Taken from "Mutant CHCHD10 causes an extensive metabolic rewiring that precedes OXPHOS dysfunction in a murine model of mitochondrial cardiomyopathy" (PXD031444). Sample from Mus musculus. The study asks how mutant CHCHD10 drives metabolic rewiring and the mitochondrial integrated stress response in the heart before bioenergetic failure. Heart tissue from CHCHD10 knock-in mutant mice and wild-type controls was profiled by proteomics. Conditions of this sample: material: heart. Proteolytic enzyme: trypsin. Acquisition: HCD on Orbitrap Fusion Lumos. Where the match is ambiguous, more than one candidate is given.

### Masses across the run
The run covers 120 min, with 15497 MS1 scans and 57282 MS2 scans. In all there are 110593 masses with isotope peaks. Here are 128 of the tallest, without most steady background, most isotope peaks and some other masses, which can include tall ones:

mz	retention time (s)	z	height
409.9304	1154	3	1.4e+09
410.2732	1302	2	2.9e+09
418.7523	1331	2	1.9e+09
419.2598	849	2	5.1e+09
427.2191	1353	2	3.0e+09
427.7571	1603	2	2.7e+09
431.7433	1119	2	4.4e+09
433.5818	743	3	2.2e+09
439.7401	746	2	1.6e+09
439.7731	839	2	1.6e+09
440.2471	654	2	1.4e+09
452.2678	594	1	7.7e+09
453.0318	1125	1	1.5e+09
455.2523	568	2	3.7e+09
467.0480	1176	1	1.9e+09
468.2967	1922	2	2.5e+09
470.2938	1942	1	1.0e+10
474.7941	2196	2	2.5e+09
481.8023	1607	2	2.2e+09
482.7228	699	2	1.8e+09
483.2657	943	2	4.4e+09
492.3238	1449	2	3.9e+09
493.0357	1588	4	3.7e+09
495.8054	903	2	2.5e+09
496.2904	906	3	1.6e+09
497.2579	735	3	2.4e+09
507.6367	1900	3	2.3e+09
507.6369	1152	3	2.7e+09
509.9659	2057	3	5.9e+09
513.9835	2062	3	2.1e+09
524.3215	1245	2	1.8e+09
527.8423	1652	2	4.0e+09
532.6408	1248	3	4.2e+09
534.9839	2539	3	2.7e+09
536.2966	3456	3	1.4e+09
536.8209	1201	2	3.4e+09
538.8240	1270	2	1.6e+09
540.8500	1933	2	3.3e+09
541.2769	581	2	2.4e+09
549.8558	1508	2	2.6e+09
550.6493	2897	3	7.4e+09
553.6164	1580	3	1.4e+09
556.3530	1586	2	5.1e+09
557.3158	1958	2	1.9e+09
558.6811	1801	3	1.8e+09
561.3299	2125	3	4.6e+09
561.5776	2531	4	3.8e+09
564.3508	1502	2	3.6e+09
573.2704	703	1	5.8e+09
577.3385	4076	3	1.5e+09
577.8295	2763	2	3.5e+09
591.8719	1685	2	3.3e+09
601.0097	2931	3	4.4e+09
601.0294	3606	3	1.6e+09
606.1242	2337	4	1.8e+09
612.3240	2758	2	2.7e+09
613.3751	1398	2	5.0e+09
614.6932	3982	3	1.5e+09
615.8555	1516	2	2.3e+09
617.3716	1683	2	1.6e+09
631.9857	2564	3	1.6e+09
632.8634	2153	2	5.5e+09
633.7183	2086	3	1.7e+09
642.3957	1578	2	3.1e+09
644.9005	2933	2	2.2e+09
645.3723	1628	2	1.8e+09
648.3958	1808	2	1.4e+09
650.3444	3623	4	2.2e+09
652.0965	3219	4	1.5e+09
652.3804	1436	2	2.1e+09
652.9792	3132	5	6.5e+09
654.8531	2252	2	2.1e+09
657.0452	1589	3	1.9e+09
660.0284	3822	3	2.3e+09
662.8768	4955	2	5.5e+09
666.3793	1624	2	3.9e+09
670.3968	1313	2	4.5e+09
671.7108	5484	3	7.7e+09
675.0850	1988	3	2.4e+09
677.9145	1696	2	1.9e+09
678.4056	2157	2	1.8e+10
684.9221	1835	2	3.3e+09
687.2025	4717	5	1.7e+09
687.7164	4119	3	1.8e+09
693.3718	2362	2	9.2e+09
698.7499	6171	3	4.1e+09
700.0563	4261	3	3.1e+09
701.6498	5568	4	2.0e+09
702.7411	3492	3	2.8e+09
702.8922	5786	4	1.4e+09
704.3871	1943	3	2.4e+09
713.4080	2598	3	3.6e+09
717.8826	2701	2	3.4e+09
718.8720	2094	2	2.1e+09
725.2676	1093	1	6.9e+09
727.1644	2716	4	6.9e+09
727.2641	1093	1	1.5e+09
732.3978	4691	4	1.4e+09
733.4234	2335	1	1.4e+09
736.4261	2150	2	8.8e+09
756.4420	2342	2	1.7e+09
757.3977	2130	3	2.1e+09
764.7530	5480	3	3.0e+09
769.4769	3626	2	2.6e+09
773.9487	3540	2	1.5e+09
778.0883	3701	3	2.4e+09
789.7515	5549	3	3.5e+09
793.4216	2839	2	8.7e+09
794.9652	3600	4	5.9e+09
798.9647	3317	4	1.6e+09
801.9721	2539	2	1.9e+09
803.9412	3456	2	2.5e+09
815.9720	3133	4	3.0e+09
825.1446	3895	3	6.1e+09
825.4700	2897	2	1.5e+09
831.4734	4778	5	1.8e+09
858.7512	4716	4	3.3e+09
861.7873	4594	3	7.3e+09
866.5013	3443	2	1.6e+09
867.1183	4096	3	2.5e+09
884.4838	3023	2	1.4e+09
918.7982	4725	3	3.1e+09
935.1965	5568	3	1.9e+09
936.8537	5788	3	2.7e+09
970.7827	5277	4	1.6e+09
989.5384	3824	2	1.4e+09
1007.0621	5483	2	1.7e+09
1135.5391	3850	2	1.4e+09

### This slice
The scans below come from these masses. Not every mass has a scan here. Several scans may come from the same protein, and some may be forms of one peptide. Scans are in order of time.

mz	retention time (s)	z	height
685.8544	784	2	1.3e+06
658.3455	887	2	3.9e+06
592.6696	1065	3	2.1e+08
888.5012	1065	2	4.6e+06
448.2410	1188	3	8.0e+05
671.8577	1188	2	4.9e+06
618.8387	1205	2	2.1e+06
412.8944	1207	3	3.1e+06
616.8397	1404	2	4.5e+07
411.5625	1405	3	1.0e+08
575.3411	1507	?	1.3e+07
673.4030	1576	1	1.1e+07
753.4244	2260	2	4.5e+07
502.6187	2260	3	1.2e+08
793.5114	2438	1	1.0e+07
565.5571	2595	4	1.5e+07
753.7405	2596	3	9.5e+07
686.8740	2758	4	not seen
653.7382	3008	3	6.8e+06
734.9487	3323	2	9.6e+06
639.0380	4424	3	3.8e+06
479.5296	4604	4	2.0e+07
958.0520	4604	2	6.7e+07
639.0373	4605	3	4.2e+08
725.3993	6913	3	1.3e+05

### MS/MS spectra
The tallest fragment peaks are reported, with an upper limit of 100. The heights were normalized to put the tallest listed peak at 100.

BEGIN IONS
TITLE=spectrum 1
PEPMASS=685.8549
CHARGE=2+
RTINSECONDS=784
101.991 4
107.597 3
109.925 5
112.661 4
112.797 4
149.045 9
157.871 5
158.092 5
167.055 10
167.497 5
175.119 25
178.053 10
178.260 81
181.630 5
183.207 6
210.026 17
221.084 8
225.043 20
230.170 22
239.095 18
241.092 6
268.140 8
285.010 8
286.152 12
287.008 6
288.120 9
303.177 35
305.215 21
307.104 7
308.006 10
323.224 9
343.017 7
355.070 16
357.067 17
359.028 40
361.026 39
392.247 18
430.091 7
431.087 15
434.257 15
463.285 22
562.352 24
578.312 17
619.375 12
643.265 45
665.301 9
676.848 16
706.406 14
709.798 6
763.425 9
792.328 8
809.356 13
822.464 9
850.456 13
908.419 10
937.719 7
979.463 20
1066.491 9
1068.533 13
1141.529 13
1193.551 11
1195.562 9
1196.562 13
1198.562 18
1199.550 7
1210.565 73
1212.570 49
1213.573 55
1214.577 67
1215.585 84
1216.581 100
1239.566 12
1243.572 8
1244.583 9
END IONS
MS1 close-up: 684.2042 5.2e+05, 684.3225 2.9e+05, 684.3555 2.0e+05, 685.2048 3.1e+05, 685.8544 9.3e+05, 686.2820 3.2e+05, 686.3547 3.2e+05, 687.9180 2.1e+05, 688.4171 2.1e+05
Leading candidate: [TMTpro]-SAVGSGSW[Dioxidation]QR
Probability correct: 90%
Protein: Myomesin 2 (Myom2, Q14BI5)
Peak labels: y1-NH3 (158.09) | y1 (175.12) | y2-NH3 (286.15) | y2 (303.18) | cleaved tag (305.22) | b1 (392.25) | b2 (463.29) | b3 (562.35) | b4 (619.38) | y5 (665.30) | parent-H2O²⁺ (676.85) | b5 (706.41) | b6 (763.43) | y7-NH3 (792.33) | y7 (809.36) | a7 (822.46) | b7 (850.46) | y8 (908.42) | y9 (979.46) | b8 (1068.53)

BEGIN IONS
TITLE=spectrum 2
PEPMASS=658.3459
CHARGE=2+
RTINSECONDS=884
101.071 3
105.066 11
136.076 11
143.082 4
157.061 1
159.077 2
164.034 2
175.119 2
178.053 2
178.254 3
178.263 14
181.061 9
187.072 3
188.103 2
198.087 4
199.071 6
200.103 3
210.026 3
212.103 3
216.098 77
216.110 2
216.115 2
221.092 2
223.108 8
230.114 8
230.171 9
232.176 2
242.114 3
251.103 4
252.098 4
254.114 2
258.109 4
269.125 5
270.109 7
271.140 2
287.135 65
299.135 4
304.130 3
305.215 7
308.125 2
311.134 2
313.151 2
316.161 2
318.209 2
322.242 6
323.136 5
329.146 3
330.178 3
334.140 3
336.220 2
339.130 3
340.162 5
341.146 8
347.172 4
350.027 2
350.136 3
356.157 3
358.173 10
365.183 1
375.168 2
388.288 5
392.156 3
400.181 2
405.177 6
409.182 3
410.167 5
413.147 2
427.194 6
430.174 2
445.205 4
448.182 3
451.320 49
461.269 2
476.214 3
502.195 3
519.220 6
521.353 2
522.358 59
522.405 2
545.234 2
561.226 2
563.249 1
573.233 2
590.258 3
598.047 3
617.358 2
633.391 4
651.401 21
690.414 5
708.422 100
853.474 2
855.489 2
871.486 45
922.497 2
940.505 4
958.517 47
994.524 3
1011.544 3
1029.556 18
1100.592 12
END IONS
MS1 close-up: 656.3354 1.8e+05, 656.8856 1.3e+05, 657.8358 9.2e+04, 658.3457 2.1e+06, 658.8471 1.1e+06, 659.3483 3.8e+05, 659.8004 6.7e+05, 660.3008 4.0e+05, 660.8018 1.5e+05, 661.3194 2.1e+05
Leading candidate: SQAASYGEAK[TMTpro]
Probability correct: 99%
Protein: Myomesin 2 (Myom2, Q14BI5)
Peak labels: Q immonium (101.07) | Y immonium (136.08) | int(AA) (143.08) | int(AS) (159.08) | int(GE) (187.07) | a2 (188.10) | b2-H2O (198.09) | b2-NH3 (199.07) | int(QA) (200.10) | int(AAS-H2O) (212.10) | b2 (216.10) | int(YG) (221.09) | int(SY-CO) (223.11) | int(AAS) (230.11) | int(SY) (251.10) | int(GEA) (258.11) | b3-H2O (269.13) | b3-NH3 (270.11) | int(QAA) (271.14) | b3 (287.14) | cleaved tag (305.22) | int(SYG) (308.13) | a4 (330.18) | b4-H2O (340.16) | b4-NH3 (341.15) | int(YGE) (350.14) | b4 (358.17) | b5-H2O (427.19) | b5 (445.21) | y1 (451.32) | y2 (522.36) | b6-H2O (590.26) | y3-H2O (633.39) | y3 (651.40) | y4-H2O (690.41) | y4 (708.42) | y5-H2O (853.47) | y5 (871.49) | y6-H2O (940.51) | y6 (958.52) | y7-H2O (1011.54) | y7 (1029.56) | y8 (1100.59)

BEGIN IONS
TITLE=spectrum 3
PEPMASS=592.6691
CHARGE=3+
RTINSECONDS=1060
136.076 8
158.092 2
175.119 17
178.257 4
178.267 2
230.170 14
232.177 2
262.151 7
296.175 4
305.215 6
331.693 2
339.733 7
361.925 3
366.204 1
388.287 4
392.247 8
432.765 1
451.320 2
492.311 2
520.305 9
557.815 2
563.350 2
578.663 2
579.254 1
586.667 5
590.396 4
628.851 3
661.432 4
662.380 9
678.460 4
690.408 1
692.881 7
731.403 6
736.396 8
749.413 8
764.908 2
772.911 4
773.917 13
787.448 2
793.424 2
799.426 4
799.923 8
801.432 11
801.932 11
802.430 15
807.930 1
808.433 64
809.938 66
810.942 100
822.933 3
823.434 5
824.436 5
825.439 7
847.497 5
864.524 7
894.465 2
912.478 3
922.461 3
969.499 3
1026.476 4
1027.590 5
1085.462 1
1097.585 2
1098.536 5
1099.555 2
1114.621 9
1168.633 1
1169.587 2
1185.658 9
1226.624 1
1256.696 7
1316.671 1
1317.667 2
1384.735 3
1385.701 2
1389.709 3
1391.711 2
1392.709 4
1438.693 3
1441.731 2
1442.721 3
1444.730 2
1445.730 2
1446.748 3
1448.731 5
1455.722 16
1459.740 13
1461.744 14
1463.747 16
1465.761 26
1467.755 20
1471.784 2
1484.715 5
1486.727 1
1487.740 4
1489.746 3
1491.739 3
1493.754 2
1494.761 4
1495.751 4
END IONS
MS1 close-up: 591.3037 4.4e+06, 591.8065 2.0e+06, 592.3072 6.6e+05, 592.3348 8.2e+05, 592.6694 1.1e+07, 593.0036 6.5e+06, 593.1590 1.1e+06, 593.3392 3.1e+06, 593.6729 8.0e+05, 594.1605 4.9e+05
Leading candidate: [TMTpro]-SQAASYGEAK[TMTpro]R
Probability correct: 99%
Protein: Myomesin 2 (Myom2, Q14BI5)
Peak labels: Y immonium (136.08) | y1-NH3 (158.09) | y1 (175.12) | cleaved tag (305.22) | y3²⁺ (339.73) | b1 (392.25) | y5²⁺ (432.77) | a2 (492.31) | b2 (520.31) | y7²⁺ (557.82) | a3 (563.35) | parent-H2O³⁺ (586.67) | y2-NH3 (590.40) | y9²⁺ (628.85) | y3-NH3 (661.43) | b4 (662.38) | y3 (678.46) | int(GEAK[TMTpro]) (690.41) | y10²⁺ (692.88) | b5-H2O (731.40) | b5 (749.41) | y5-NH3 (847.50) | y5 (864.52) | b6-H2O (894.47) | b6 (912.48) | b7 (969.50) | y6 (1027.59) | y7-NH3 (1097.59) | b8 (1098.54) | y7 (1114.62) | y8-NH3 (1168.63) | b9 (1169.59) | y8 (1185.66) | y9 (1256.70)

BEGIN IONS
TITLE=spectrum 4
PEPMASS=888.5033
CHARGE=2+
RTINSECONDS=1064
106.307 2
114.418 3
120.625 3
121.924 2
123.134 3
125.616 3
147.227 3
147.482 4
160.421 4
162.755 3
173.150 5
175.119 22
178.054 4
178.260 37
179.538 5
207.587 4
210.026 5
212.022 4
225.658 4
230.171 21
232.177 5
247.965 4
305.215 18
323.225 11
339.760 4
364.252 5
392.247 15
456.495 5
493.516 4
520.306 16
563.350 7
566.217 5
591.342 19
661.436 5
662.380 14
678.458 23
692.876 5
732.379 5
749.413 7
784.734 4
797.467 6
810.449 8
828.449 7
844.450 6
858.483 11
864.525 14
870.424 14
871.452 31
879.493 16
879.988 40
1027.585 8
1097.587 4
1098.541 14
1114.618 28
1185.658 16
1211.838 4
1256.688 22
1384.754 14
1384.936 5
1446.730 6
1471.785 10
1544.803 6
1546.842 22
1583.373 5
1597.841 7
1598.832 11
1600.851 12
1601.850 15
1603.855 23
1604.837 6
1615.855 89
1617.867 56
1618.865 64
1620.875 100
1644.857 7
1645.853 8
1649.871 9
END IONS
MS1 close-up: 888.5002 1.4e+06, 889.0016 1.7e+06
The same neutral mass as scan 3, in a different charge state and at about the same time. Shared peaks include scan 3's y1, y3, y5, y6, y7, y8, y9 and y10²⁺.
Leading candidate: [TMTpro]-SQAASYGEAK[TMTpro]R
Probability correct: 99%
Protein: Myomesin 2 (Myom2, Q14BI5)
Peak labels: y1 (175.12) | cleaved tag (305.22) | a1 (364.25) | b1 (392.25) | b2 (520.31) | a3 (563.35) | b3 (591.34) | y3-NH3 (661.44) | b4 (662.38) | y3 (678.46) | y10²⁺ (692.88) | b5-NH3 (732.38) | b5 (749.41) | y5 (864.53) | parent-H2O²⁺ (879.49) | parent-NH3²⁺ (879.99) | y6 (1027.59) | y7-NH3 (1097.59) | b8 (1098.54) | y7 (1114.62) | y8 (1185.66) | y9 (1256.69) | y10 (1384.75)

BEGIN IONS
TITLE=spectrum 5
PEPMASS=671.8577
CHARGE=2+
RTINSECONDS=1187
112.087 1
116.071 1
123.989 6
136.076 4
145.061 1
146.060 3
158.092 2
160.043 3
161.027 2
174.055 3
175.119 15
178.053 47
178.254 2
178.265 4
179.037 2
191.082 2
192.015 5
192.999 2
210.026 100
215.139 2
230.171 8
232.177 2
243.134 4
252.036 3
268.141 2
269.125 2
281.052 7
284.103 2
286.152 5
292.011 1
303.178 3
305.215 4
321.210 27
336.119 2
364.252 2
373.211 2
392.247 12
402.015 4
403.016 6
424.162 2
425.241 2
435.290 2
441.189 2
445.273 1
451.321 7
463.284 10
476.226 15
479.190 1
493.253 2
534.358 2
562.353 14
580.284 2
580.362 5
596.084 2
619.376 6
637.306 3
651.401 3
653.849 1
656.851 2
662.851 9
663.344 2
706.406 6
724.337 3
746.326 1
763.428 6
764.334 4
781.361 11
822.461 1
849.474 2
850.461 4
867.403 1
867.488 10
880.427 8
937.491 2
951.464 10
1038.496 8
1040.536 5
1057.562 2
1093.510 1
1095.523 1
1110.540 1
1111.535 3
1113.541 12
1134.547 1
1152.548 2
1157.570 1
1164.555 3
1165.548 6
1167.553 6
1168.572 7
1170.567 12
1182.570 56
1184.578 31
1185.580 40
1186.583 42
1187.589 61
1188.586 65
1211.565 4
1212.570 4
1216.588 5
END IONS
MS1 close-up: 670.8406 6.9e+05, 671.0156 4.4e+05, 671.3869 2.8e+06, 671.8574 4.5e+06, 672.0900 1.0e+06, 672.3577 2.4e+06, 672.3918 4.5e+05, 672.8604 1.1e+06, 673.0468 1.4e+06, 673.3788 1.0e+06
Relative to scan 1, this peptide measures about 27.99 Da lighter. Shared peaks include scan 1's b2, b3, b4, b5, b6, b7, y1 and y2. Moved by the same mass: scan 1's b8 to 1040.54, y5 to 637.31, y7 to 781.36, y8 to 880.43, y9 to 951.46.
Leading candidate: [TMTpro]-SAVGSGSW[Trp->Kynurenin]QR
Probability correct: 90%
Protein: Myomesin 2 (Myom2, Q14BI5)
Peak labels: R-NH3 immonium (112.09) | y1-NH3 (158.09) | y1 (175.12) | y2-NH3 (286.15) | y2 (303.18) | cleaved tag (305.22) | a1 (364.25) | b1 (392.25) | a2 (435.29) | b2-H2O (445.27) | b2 (463.28) | y3-NH3 (476.23) | y3 (493.25) | a3 (534.36) | b3 (562.35) | y4 (580.28) | b4 (619.38) | y5 (637.31) | parent-H2O²⁺ (662.85) | parent-NH3²⁺ (663.34) | b5 (706.41) | y6 (724.34) | b6 (763.43) | y7-NH3 (764.33) | y7 (781.36) | a7 (822.46) | b7 (850.46) | y8 (880.43) | y9 (951.46) | b8 (1040.54)

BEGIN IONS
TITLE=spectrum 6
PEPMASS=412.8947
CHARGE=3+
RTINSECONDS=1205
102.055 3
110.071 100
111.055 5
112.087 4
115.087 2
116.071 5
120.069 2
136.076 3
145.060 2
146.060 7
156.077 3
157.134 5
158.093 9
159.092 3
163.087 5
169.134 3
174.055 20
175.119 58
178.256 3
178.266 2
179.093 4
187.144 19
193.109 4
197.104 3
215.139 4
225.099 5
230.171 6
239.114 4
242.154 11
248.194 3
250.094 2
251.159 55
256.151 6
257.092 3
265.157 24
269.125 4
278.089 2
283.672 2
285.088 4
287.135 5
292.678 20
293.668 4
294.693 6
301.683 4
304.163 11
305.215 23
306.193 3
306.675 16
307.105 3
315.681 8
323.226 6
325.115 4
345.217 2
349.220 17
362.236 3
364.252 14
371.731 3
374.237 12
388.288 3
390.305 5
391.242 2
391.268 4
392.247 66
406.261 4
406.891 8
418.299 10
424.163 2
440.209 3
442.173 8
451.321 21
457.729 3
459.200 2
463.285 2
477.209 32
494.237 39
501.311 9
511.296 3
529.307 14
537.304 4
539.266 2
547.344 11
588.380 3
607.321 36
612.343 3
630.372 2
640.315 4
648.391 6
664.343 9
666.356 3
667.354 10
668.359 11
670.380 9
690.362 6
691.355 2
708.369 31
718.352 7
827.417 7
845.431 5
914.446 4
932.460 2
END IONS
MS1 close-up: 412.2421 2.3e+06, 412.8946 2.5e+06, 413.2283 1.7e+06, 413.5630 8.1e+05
Leading candidate: [TMTpro]-SHTIW[Trp->Kynurenin]ER
Probability correct: 90%
Protein: Myomesin 2 (Myom2, Q14BI5)
Peak labels: E immonium (102.06) | H immonium (110.07) | R-NH3 immonium (112.09) | y1-NH3 (158.09) | W immonium (159.09) | y1 (175.12) | int(TI-CO) (187.14) | int(TI) (215.14) | int(HT) (239.11) | b2-H2O²⁺ (256.15) | b2²⁺ (265.16) | y2-NH3 (287.14) | y2 (304.16) | cleaved tag (305.22) | b3-H2O²⁺ (306.68) | b3²⁺ (315.68) | a1 (364.25) | b1 (392.25) | parent-H2O³⁺ (406.89) | y3-NH3 (477.21) | y3 (494.24) | a2 (501.31) | b2-H2O (511.30) | b2 (529.31) | y4 (607.32) | b3-H2O (612.34) | y5-H2O (690.36) | y5 (708.37) | y6-H2O (827.42) | y6 (845.43)

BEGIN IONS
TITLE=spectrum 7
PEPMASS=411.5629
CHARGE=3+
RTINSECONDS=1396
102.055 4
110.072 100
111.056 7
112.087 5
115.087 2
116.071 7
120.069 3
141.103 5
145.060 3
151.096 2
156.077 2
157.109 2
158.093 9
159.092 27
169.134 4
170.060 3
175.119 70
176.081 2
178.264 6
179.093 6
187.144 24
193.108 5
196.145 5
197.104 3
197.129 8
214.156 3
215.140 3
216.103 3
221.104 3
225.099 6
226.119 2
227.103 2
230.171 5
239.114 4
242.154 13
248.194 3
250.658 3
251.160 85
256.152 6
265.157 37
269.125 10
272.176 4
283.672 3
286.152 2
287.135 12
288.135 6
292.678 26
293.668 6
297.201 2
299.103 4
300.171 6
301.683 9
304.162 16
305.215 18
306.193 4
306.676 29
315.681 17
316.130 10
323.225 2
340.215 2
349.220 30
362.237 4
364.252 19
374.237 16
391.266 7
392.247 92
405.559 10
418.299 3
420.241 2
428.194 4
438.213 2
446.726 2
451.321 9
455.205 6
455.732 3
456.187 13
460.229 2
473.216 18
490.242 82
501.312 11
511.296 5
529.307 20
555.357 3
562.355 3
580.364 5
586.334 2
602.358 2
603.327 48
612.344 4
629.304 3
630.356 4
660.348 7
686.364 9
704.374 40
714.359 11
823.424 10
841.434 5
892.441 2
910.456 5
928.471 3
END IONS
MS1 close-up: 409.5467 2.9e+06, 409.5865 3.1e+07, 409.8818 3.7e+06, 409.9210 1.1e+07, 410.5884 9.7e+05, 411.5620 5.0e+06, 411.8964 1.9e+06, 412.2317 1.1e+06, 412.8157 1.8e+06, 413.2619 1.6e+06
Against scan 6, the neutral mass is about 4.00 Da lighter. The peaks in common include scan 6's b1, b2, b2²⁺, b3²⁺, y1 and y2. Shifted by that mass: scan 6's y3 to 490.24, y4 to 603.33, y5 to 704.37, y6 to 841.43.
Leading candidate: [TMTpro]-SHTIWER
Probability correct: 99%
Protein: Myomesin 2 (Myom2, Q14BI5)
Peak labels: E immonium (102.06) | H immonium (110.07) | R-NH3 immonium (112.09) | y1-H2O (157.11) | y1-NH3 (158.09) | W immonium (159.09) | y1 (175.12) | int(TI-CO) (187.14) | int(TI-H2O) (197.13) | int(TI) (215.14) | int(HT-H2O) (221.10) | int(HT) (239.11) | b2-H2O²⁺ (256.15) | b2²⁺ (265.16) | int(IW-CO) (272.18) | y2-H2O (286.15) | y2-NH3 (287.14) | int(WE-CO) (288.14) | int(IW) (300.17) | y2 (304.16) | cleaved tag (305.22) | b3-H2O²⁺ (306.68) | b3²⁺ (315.68) | int(WE) (316.13) | a1 (364.25) | b1 (392.25) | parent-H2O³⁺ (405.56) | y3-NH3 (473.22) | y3 (490.24) | a2 (501.31) | b2-H2O (511.30) | b2 (529.31) | a3 (602.36) | y4 (603.33) | b3-H2O (612.34) | b3 (630.36) | y5-H2O (686.36) | y5 (704.37) | y6-H2O (823.42) | y6 (841.43)

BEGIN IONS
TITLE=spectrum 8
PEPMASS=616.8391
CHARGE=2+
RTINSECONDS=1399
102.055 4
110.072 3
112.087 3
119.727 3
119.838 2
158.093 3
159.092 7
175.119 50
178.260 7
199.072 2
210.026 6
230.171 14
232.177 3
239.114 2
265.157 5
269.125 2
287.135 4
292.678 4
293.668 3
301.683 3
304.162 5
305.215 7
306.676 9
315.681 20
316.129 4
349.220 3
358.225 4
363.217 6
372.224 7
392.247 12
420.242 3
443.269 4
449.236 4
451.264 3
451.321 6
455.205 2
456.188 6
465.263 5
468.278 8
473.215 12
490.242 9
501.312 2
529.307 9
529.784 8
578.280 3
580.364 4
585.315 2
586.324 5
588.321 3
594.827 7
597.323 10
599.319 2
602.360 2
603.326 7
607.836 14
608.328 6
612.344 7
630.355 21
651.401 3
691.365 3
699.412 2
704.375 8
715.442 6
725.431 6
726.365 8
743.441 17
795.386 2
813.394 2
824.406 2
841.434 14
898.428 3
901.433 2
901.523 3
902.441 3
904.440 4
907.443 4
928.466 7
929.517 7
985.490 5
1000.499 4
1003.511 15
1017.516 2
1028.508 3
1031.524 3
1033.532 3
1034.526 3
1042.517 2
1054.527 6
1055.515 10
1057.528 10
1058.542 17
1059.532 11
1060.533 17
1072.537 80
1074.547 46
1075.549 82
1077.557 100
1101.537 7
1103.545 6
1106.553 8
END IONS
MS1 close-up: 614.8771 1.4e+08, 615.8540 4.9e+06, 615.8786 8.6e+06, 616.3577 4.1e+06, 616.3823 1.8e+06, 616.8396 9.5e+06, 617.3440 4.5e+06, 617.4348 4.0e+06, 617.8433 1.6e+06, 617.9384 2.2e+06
Same neutral mass as scan 7, at another charge and at about the same time. Shared peaks include that scan's b2, b3, y1, y2, y3, y4, y5 and y6.
Leading candidate: [TMTpro]-SHTIWER
Probability correct: 99%
Protein: Myomesin 2 (Myom2, Q14BI5)
Peak labels: E immonium (102.06) | H immonium (110.07) | R-NH3 immonium (112.09) | y1-NH3 (158.09) | W immonium (159.09) | y1 (175.12) | y2-NH3 (287.14) | y2 (304.16) | cleaved tag (305.22) | b4-H2O²⁺ (363.22) | b4²⁺ (372.22) | b1 (392.25) | b5²⁺ (465.26) | y3-NH3 (473.22) | y3 (490.24) | a2 (501.31) | b2 (529.31) | b6²⁺ (529.78) | y4-H2O (585.32) | a3 (602.36) | y4 (603.33) | parent-H2O²⁺ (607.84) | parent-NH3²⁺ (608.33) | b3-H2O (612.34) | b3 (630.36) | y5 (704.38) | a4 (715.44) | b4-H2O (725.43) | b4 (743.44) | y6-NH3 (824.41) | y6 (841.43) | a5 (901.52) | b5 (929.52)

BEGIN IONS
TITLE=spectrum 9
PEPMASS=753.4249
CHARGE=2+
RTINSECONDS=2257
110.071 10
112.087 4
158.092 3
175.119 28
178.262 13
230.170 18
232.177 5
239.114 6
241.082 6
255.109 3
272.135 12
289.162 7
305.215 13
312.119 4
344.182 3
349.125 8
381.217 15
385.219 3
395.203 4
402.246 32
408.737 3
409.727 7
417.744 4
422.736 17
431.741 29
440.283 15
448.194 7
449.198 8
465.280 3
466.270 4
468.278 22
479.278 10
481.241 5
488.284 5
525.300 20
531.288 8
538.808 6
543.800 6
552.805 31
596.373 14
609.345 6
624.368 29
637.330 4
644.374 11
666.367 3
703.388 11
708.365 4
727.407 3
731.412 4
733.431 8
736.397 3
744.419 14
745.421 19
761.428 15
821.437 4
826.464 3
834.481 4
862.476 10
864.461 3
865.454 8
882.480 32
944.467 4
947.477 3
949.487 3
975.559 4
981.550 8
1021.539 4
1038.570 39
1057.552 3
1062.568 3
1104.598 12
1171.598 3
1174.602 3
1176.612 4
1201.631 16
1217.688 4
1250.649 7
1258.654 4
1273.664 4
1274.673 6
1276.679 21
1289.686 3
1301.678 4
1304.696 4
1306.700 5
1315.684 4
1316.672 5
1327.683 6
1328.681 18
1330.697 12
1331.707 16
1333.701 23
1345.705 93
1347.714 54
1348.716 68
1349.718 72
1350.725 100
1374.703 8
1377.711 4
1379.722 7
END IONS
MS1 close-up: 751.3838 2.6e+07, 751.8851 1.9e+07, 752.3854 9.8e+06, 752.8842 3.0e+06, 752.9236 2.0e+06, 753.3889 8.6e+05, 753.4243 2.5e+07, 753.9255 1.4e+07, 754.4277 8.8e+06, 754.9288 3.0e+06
Leading candidate: [TMTpro]-YGVHTLEINR
Probability correct: 99%
Protein: Myomesin 2 (Myom2, Q14BI5)
Peak labels: H immonium (110.07) | R-NH3 immonium (112.09) | y1-NH3 (158.09) | y1 (175.12) | int(HT) (239.11) | y2-NH3 (272.14) | y2 (289.16) | cleaved tag (305.22) | int(TLE) (344.18) | y3-NH3 (385.22) | int(GVHT) (395.20) | y3 (402.25) | b5-H2O²⁺ (422.74) | b5²⁺ (431.74) | a1 (440.28) | b1 (468.28) | b6-H2O²⁺ (479.28) | int(HTLE) (481.24) | b6²⁺ (488.28) | b2 (525.30) | y4 (531.29) | b7-H2O²⁺ (543.80) | b7²⁺ (552.81) | a3 (596.37) | b8²⁺ (609.35) | b3 (624.37) | y5 (644.37) | b9²⁺ (666.37) | y6-H2O (727.41) | a4 (733.43) | parent-H2O²⁺ (744.42) | y6 (745.42) | b4 (761.43) | a5 (834.48) | b5 (862.48) | y7-NH3 (865.45) | y7 (882.48) | b6 (975.56) | y8 (981.55) | y9-NH3 (1021.54) | y9 (1038.57) | b7 (1104.60) | b8 (1217.69)

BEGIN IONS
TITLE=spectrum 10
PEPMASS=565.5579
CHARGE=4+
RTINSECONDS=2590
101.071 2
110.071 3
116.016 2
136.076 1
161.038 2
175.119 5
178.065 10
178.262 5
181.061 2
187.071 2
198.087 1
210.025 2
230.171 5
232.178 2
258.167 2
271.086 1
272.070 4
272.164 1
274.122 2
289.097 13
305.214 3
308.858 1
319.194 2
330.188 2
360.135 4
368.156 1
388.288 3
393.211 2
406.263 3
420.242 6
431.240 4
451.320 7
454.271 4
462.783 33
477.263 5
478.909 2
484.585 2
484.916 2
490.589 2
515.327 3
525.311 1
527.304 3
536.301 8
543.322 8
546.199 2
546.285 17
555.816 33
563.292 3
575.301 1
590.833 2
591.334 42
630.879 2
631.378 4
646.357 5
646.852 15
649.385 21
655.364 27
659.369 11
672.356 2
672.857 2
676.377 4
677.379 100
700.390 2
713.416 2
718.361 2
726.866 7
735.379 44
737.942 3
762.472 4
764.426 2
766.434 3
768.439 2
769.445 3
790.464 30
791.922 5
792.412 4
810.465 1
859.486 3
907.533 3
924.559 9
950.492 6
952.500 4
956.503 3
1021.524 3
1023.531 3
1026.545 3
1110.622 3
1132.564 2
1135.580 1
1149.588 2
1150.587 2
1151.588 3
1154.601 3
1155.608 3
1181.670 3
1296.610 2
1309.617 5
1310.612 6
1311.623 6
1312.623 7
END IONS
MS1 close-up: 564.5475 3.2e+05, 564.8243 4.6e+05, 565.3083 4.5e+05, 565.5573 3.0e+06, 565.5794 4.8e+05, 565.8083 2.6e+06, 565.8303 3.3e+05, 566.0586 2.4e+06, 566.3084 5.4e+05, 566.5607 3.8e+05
Leading candidate: [TMTpro]-DGSLIC[Carbamidomethyl]QAGEPGK[TMTpro]YR
Probability correct: 99%
Protein: Myomesin 2 (Myom2, Q14BI5)
Peak labels: Q immonium (101.07) | Y immonium (136.08) | y1 (175.12) | int(GE) (187.07) | int(IC[Carbamidomethyl]) (274.12) | int(C[Carbamidomethyl]Q) (289.10) | cleaved tag (305.21) | y5³⁺ (308.86) | int(C[Carbamidomethyl]QA) (360.14) | b1 (420.24) | y5-NH3²⁺ (454.27) | y5²⁺ (462.78) | b2 (477.26) | y10³⁺ (490.59) | y6²⁺ (527.30) | a3 (536.30) | b3-H2O (546.29) | y7²⁺ (555.82) | y8²⁺ (591.33) | y9-H2O²⁺ (646.36) | y9-NH3²⁺ (646.85) | a4 (649.39) | y9²⁺ (655.36) | b4-H2O (659.37) | b4 (677.38) | y10-NH3²⁺ (726.87) | y10²⁺ (735.38) | a5 (762.47) | b5 (790.46) | y11²⁺ (791.92) | y5-NH3 (907.53) | y5 (924.56) | b6 (950.49) | y7 (1110.62) | b8-NH3 (1132.56) | b8 (1149.59) | b8 isotope (1150.59) | b8 2nd isotope (1151.59) | y8 (1181.67)

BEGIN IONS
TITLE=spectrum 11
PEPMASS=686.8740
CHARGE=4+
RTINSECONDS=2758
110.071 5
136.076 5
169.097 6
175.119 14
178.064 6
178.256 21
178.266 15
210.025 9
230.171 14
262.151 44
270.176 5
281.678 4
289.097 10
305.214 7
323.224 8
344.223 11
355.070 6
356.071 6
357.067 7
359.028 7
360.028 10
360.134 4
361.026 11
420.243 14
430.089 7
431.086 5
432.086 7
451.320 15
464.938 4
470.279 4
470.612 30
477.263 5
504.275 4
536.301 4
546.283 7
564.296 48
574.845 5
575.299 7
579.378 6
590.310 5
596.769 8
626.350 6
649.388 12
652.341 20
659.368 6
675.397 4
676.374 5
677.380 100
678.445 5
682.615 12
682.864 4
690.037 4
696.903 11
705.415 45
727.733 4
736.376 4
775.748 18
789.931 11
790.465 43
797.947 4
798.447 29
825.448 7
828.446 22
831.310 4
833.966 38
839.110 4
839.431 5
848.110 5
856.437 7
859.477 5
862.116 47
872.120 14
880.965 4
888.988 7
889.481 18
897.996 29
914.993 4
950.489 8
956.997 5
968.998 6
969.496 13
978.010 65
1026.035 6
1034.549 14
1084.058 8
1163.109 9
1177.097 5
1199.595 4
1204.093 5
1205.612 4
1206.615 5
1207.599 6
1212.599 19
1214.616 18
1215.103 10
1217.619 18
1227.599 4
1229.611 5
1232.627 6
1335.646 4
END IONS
Compared with scan 10, this peptide measures about 485.26 Da heavier. Shared peaks include scan 10's b1, b2, b4, b5, b6 and y1. Moved by the same mass, divided by the ion's charge: that scan's y5²⁺ to 705.42 (y9²⁺ here), y5³⁺ to 470.61 (y9³⁺ here), y7²⁺ to 798.45 (y11²⁺ here), y8²⁺ to 833.97 (y12²⁺ here), y9²⁺ to 898.00 (y13²⁺ here).
Leading candidate: [TMTpro]-DGSLIC[Carbamidomethyl]QAGEPGK[TMTpro]YRIESR
Probability correct: 99%
Protein: Myomesin 2 (Myom2, Q14BI5)
Peak labels: Y immonium (136.08) | y1 (175.12) | y2 (262.15) | int(C[Carbamidomethyl]Q) (289.10) | cleaved tag (305.21) | int(C[Carbamidomethyl]QA) (360.13) | b1 (420.24) | y9³⁺ (470.61) | b2 (477.26) | y4 (504.28) | a3 (536.30) | b3-H2O (546.28) | b3 (564.30) | a4 (649.39) | y14³⁺ (652.34) | b4-H2O (659.37) | b4 (677.38) | parent-NH3⁴⁺ (682.62) | parent-NH3⁴⁺ isotope (682.86) | y15³⁺ (690.04) | y9-NH3²⁺ (696.90) | y9²⁺ (705.42) | y16³⁺ (727.73) | y18³⁺ (775.75) | y11-NH3²⁺ (789.93) | b5 (790.47) | y11²⁺ (798.45) | y12-NH3²⁺ (825.45) | b17³⁺ (828.45) | y12²⁺ (833.97) | y13-H2O²⁺ (888.99) | y13-NH3²⁺ (889.48) | y13²⁺ (898.00) | b6 (950.49) | y14-H2O²⁺ (969.00) | y14-NH3²⁺ (969.50) | y14²⁺ (978.01) | y15-NH3²⁺ (1026.04) | y15²⁺ (1034.55) | y18²⁺ (1163.11) | b9 (1206.62) | b10 (1335.65)

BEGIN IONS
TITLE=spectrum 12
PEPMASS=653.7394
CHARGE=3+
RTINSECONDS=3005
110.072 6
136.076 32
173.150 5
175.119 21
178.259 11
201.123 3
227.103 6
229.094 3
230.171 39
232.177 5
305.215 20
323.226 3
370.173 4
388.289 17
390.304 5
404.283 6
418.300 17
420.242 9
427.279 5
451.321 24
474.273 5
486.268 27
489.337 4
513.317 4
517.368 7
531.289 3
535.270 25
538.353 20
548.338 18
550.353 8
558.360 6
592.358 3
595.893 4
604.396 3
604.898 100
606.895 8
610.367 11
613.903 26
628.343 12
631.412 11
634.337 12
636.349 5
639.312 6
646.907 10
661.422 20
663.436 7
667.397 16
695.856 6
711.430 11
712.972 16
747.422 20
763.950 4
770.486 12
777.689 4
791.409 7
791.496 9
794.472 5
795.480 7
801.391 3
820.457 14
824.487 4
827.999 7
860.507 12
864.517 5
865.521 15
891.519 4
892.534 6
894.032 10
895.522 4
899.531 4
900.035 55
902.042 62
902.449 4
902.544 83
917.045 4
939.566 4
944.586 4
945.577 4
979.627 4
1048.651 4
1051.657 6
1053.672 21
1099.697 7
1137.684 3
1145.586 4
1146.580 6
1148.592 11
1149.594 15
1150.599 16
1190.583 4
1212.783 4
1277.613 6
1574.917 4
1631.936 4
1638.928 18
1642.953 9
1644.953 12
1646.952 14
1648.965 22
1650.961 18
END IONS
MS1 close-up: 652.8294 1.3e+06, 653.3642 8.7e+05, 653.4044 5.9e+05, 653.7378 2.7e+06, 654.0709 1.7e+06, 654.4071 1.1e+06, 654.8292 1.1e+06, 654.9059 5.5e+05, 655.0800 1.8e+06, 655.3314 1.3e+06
Leading candidate: [TMTpro]-DDVLLK[TMTpro]ESK[TMTpro]
Probability correct: 99%
Protein: Myomesin 2 (Myom2, Q14BI5)
Peak labels: cleaved tag (305.22) | b1 (420.24) | y1 (451.32) | b2 (535.27) | y2 (538.35) | y4²⁺ (550.35) | y5²⁺ (606.90) | b3 (634.34) | b6²⁺ (646.91) | y6²⁺ (663.44) | y3 (667.40) | b7²⁺ (711.43) | y7²⁺ (712.97) | b4 (747.42) | y8²⁺ (770.49) | b5 (860.51) | y4 (1099.70) | y5 (1212.78)

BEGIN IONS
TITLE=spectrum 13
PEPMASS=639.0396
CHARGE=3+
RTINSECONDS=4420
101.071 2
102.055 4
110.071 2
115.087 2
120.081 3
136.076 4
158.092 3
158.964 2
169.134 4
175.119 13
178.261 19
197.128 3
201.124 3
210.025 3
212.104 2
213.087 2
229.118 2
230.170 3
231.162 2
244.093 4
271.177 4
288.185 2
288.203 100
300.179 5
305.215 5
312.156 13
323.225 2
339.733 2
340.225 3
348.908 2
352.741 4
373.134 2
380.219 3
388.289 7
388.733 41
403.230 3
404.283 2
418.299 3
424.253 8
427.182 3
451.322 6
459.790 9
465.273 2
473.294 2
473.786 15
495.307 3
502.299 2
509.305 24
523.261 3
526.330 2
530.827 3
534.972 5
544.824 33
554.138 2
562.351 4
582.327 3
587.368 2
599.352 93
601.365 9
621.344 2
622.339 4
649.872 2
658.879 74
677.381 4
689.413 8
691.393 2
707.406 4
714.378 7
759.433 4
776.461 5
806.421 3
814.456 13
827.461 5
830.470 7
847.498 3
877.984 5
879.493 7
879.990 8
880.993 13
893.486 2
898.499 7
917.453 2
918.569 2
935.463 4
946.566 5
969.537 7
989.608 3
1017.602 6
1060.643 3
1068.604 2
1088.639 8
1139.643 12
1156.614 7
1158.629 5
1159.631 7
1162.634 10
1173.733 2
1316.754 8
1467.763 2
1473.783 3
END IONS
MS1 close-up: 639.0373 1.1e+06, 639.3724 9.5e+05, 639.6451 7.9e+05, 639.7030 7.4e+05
Leading candidate: [TMTpro]-RISDAVAALDPVDLR
Probability correct: 99%
Protein: Myomesin 2 (Myom2, Q14BI5)
Peak labels: y1-NH3 (158.09) | int(PV-CO) (169.13) | y1 (175.12) | int(PV) (197.13) | int(IS) (201.12) | int(DP) (213.09) | int(LD) (229.12) | b1²⁺ (231.16) | y2-NH3 (271.18) | y2 (288.20) | y5²⁺ (300.18) | cleaved tag (305.22) | int(DPV) (312.16) | b4-NH3²⁺ (380.22) | b4²⁺ (388.73) | y3 (403.23) | b5²⁺ (424.25) | int(DPVD) (427.18) | b6-NH3²⁺ (465.27) | b6²⁺ (473.79) | y4 (502.30) | b7²⁺ (509.31) | b8²⁺ (544.82) | y5-NH3 (582.33) | y5 (599.35) | b9²⁺ (601.37) | b10-H2O²⁺ (649.87) | b10²⁺ (658.88) | b11²⁺ (707.41) | y6 (714.38) | b4-NH3 (759.43) | b4 (776.46) | b13²⁺ (814.46) | y7 (827.46) | b5-NH3 (830.47) | b5 (847.50) | y8 (898.50) | a6 (918.57) | b6 (946.57) | y9 (969.54) | a7 (989.61) | b7 (1017.60) | a8 (1060.64) | y10 (1068.60) | b8 (1088.64) | y11 (1139.64) | b10 (1316.75)

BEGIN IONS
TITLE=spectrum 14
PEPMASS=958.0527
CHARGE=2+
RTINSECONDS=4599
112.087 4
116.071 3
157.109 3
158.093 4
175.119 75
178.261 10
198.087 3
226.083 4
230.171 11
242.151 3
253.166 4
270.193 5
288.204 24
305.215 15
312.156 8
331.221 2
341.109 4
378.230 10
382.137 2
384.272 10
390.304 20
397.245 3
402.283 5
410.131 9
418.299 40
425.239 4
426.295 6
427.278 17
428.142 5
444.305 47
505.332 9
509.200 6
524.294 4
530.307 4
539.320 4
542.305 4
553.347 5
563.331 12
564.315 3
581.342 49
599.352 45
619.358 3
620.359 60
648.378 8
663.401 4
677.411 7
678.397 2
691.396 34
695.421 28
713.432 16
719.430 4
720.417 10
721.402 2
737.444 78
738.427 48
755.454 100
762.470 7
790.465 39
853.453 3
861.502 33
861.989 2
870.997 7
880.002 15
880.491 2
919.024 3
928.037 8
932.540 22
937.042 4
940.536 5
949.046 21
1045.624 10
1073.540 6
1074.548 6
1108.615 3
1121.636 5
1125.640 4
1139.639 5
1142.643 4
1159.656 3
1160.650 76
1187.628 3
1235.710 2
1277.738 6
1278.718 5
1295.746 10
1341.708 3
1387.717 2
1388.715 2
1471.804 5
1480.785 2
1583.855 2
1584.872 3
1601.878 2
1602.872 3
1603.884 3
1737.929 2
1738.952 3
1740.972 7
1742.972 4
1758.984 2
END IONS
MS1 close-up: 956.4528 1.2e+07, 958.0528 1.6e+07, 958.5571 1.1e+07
Leading candidate: [TMTpro]-ISDAVAALDPVDLRR
Probability correct: 99%
Protein: Myomesin 2 (Myom2, Q14BI5)
Peak labels: R-NH3 immonium (112.09) | y1-H2O (157.11) | y1-NH3 (158.09) | y1 (175.12) | int(AVA) (242.15) | int(LR) (270.19) | cleaved tag (305.22) | int(DPV) (312.16) | y2 (331.22) | a1 (390.30) | b1 (418.30) | int(LDPV) (425.24) | y3-H2O (426.30) | y3-NH3 (427.28) | y3 (444.31) | b2 (505.33) | y4-NH3 (542.31) | int(PVDLR) (581.34) | b3 (620.36) | y12²⁺ (648.38) | a4 (663.40) | b4 (691.40) | y6-H2O (737.44) | y6-NH3 (738.43) | y6 (755.45) | a5 (762.47) | b5 (790.47) | y7-NH3 (853.45) | b6 (861.50) | b14-H2O²⁺ (861.99) | b14²⁺ (871.00) | b7 (932.54) | parent-H2O²⁺ (949.05) | b8 (1045.62) | y10-NH3 (1108.62) | y10 (1125.64) | b9-H2O (1142.64) | b9 (1160.65) | y12-H2O (1277.74) | y12-NH3 (1278.72) | y12 (1295.75) | b12 (1471.80) | y14-NH3 (1480.79) | b13 (1584.87) | b14 (1740.97)

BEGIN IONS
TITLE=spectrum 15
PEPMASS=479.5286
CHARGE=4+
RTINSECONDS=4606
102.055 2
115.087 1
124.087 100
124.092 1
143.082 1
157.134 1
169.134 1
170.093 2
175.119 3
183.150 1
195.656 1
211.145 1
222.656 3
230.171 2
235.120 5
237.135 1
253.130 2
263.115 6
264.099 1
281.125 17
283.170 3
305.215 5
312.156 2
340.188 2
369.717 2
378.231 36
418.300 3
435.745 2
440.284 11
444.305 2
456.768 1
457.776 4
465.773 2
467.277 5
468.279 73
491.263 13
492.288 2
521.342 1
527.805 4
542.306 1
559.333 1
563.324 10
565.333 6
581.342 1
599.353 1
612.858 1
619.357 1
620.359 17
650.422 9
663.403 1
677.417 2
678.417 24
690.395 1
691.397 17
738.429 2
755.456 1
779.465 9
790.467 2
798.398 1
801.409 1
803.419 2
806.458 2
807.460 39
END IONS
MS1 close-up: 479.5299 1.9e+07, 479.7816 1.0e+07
The same neutral mass as scan 14, in a different charge state and at about the same time. Recurring here: scan 14's b1, b3, b4, b5, y1, y3 and y6.
Leading candidate: [TMTpro]-ISDAVAALDPVDLRR
Probability correct: 99%
Protein: Myomesin 2 (Myom2, Q14BI5)
Peak labels: y1 (175.12) | y3²⁺ (222.66) | cleaved tag (305.22) | int(DPV) (312.16) | y6-NH3²⁺ (369.72) | y6²⁺ (378.23) | b1 (418.30) | y7²⁺ (435.75) | y3 (444.31) | y8²⁺ (492.29) | y9²⁺ (527.81) | y4-NH3 (542.31) | y4 (559.33) | y10²⁺ (563.32) | int(PVDLR) (581.34) | y11²⁺ (612.86) | b3 (620.36) | a4 (663.40) | b4 (691.40) | y6-NH3 (738.43) | y6 (755.46) | b5 (790.47)

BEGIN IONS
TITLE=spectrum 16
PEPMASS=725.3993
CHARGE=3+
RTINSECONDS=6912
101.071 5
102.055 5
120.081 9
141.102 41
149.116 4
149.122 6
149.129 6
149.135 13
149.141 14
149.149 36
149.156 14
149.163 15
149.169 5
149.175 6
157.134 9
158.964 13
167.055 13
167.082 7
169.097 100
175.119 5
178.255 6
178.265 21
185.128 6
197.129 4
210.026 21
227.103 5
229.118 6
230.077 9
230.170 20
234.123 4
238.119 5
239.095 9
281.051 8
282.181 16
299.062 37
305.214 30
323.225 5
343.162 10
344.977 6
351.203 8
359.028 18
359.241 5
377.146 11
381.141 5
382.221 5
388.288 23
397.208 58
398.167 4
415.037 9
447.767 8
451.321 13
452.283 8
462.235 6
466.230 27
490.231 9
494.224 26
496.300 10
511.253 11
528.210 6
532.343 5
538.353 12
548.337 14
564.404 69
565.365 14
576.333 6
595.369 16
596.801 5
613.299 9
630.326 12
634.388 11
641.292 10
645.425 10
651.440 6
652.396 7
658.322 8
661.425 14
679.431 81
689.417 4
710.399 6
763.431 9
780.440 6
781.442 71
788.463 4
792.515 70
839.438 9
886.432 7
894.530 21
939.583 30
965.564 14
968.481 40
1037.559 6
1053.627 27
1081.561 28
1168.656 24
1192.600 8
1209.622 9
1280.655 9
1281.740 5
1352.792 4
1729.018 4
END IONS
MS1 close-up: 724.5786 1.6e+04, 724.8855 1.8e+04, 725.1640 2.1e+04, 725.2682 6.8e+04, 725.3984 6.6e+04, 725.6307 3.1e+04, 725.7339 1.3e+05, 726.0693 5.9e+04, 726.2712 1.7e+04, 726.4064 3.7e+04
Leading candidate: [TMTpro]-FLSELAQLEEN[Deamidated]VHLAR
Probability correct: 99%
Protein: Myomesin 2 (Myom2, Q14BI5)
Peak labels: Q immonium (101.07) | E immonium (102.06) | F immonium (120.08) | y1 (175.12) | cleaved tag (305.21) | y3 (359.24) | b1 (452.28) | y4 (496.30) | b2 (565.37) | y5 (595.37) | y10-NH3²⁺ (596.80) | b3-H2O (634.39) | b3 (652.40) | y6 (710.40) | b4-H2O (763.43) | b4 (781.44) | y7 (839.44) | b5 (894.53) | b6 (965.56) | y8 (968.48) | y9 (1081.56) | y10-NH3 (1192.60) | y10 (1209.62) | y11 (1280.66)

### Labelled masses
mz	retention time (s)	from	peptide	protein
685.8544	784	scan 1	[TMTpro]-SAVGSGSW[Dioxidation]QR	Myom2
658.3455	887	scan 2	SQAASYGEAK[TMTpro]	Myom2
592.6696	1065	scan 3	[TMTpro]-SQAASYGEAK[TMTpro]R	Myom2
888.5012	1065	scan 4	[TMTpro]-SQAASYGEAK[TMTpro]R	Myom2
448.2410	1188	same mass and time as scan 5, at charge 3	[TMTpro]-SAVGSGSW[Trp->Kynurenin]QR	Myom2
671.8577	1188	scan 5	[TMTpro]-SAVGSGSW[Trp->Kynurenin]QR	Myom2
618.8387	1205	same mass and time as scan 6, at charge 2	[TMTpro]-SHTIW[Trp->Kynurenin]ER	Myom2
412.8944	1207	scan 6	[TMTpro]-SHTIW[Trp->Kynurenin]ER	Myom2
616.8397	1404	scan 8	[TMTpro]-SHTIWER	Myom2
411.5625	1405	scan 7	[TMTpro]-SHTIWER	Myom2
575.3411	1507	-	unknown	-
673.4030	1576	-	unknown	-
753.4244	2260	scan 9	[TMTpro]-YGVHTLEINR	Myom2
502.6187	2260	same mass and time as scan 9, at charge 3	[TMTpro]-YGVHTLEINR	Myom2
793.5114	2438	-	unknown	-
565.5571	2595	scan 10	[TMTpro]-DGSLIC[Carbamidomethyl]QAGEPGK[TMTpro]YR	Myom2
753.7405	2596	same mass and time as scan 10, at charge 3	[TMTpro]-DGSLIC[Carbamidomethyl]QAGEPGK[TMTpro]YR	Myom2
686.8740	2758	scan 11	[TMTpro]-DGSLIC[Carbamidomethyl]QAGEPGK[TMTpro]YRIESR	Myom2
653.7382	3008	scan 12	[TMTpro]-DDVLLK[TMTpro]ESK[TMTpro]	Myom2
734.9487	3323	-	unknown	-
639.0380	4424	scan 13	[TMTpro]-RISDAVAALDPVDLR	Myom2
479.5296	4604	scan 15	[TMTpro]-ISDAVAALDPVDLRR	Myom2
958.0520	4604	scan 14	[TMTpro]-ISDAVAALDPVDLRR	Myom2
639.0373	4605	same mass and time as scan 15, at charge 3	[TMTpro]-ISDAVAALDPVDLRR	Myom2
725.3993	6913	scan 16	[TMTpro]-FLSELAQLEEN[Deamidated]VHLAR	Myom2

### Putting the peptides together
- Scans 1, 2, 3, 4, 5, 6, 7, 8, 9, 10, 11, 12, 13, 14, 15 and 16: 11 peptides of Myomesin 2 (Myom2, Q14BI5). These scans cover residues 91-101, 104-119, 162-168, 190-218, 319-327, 470-485 and 549-558 of its 1463 residues.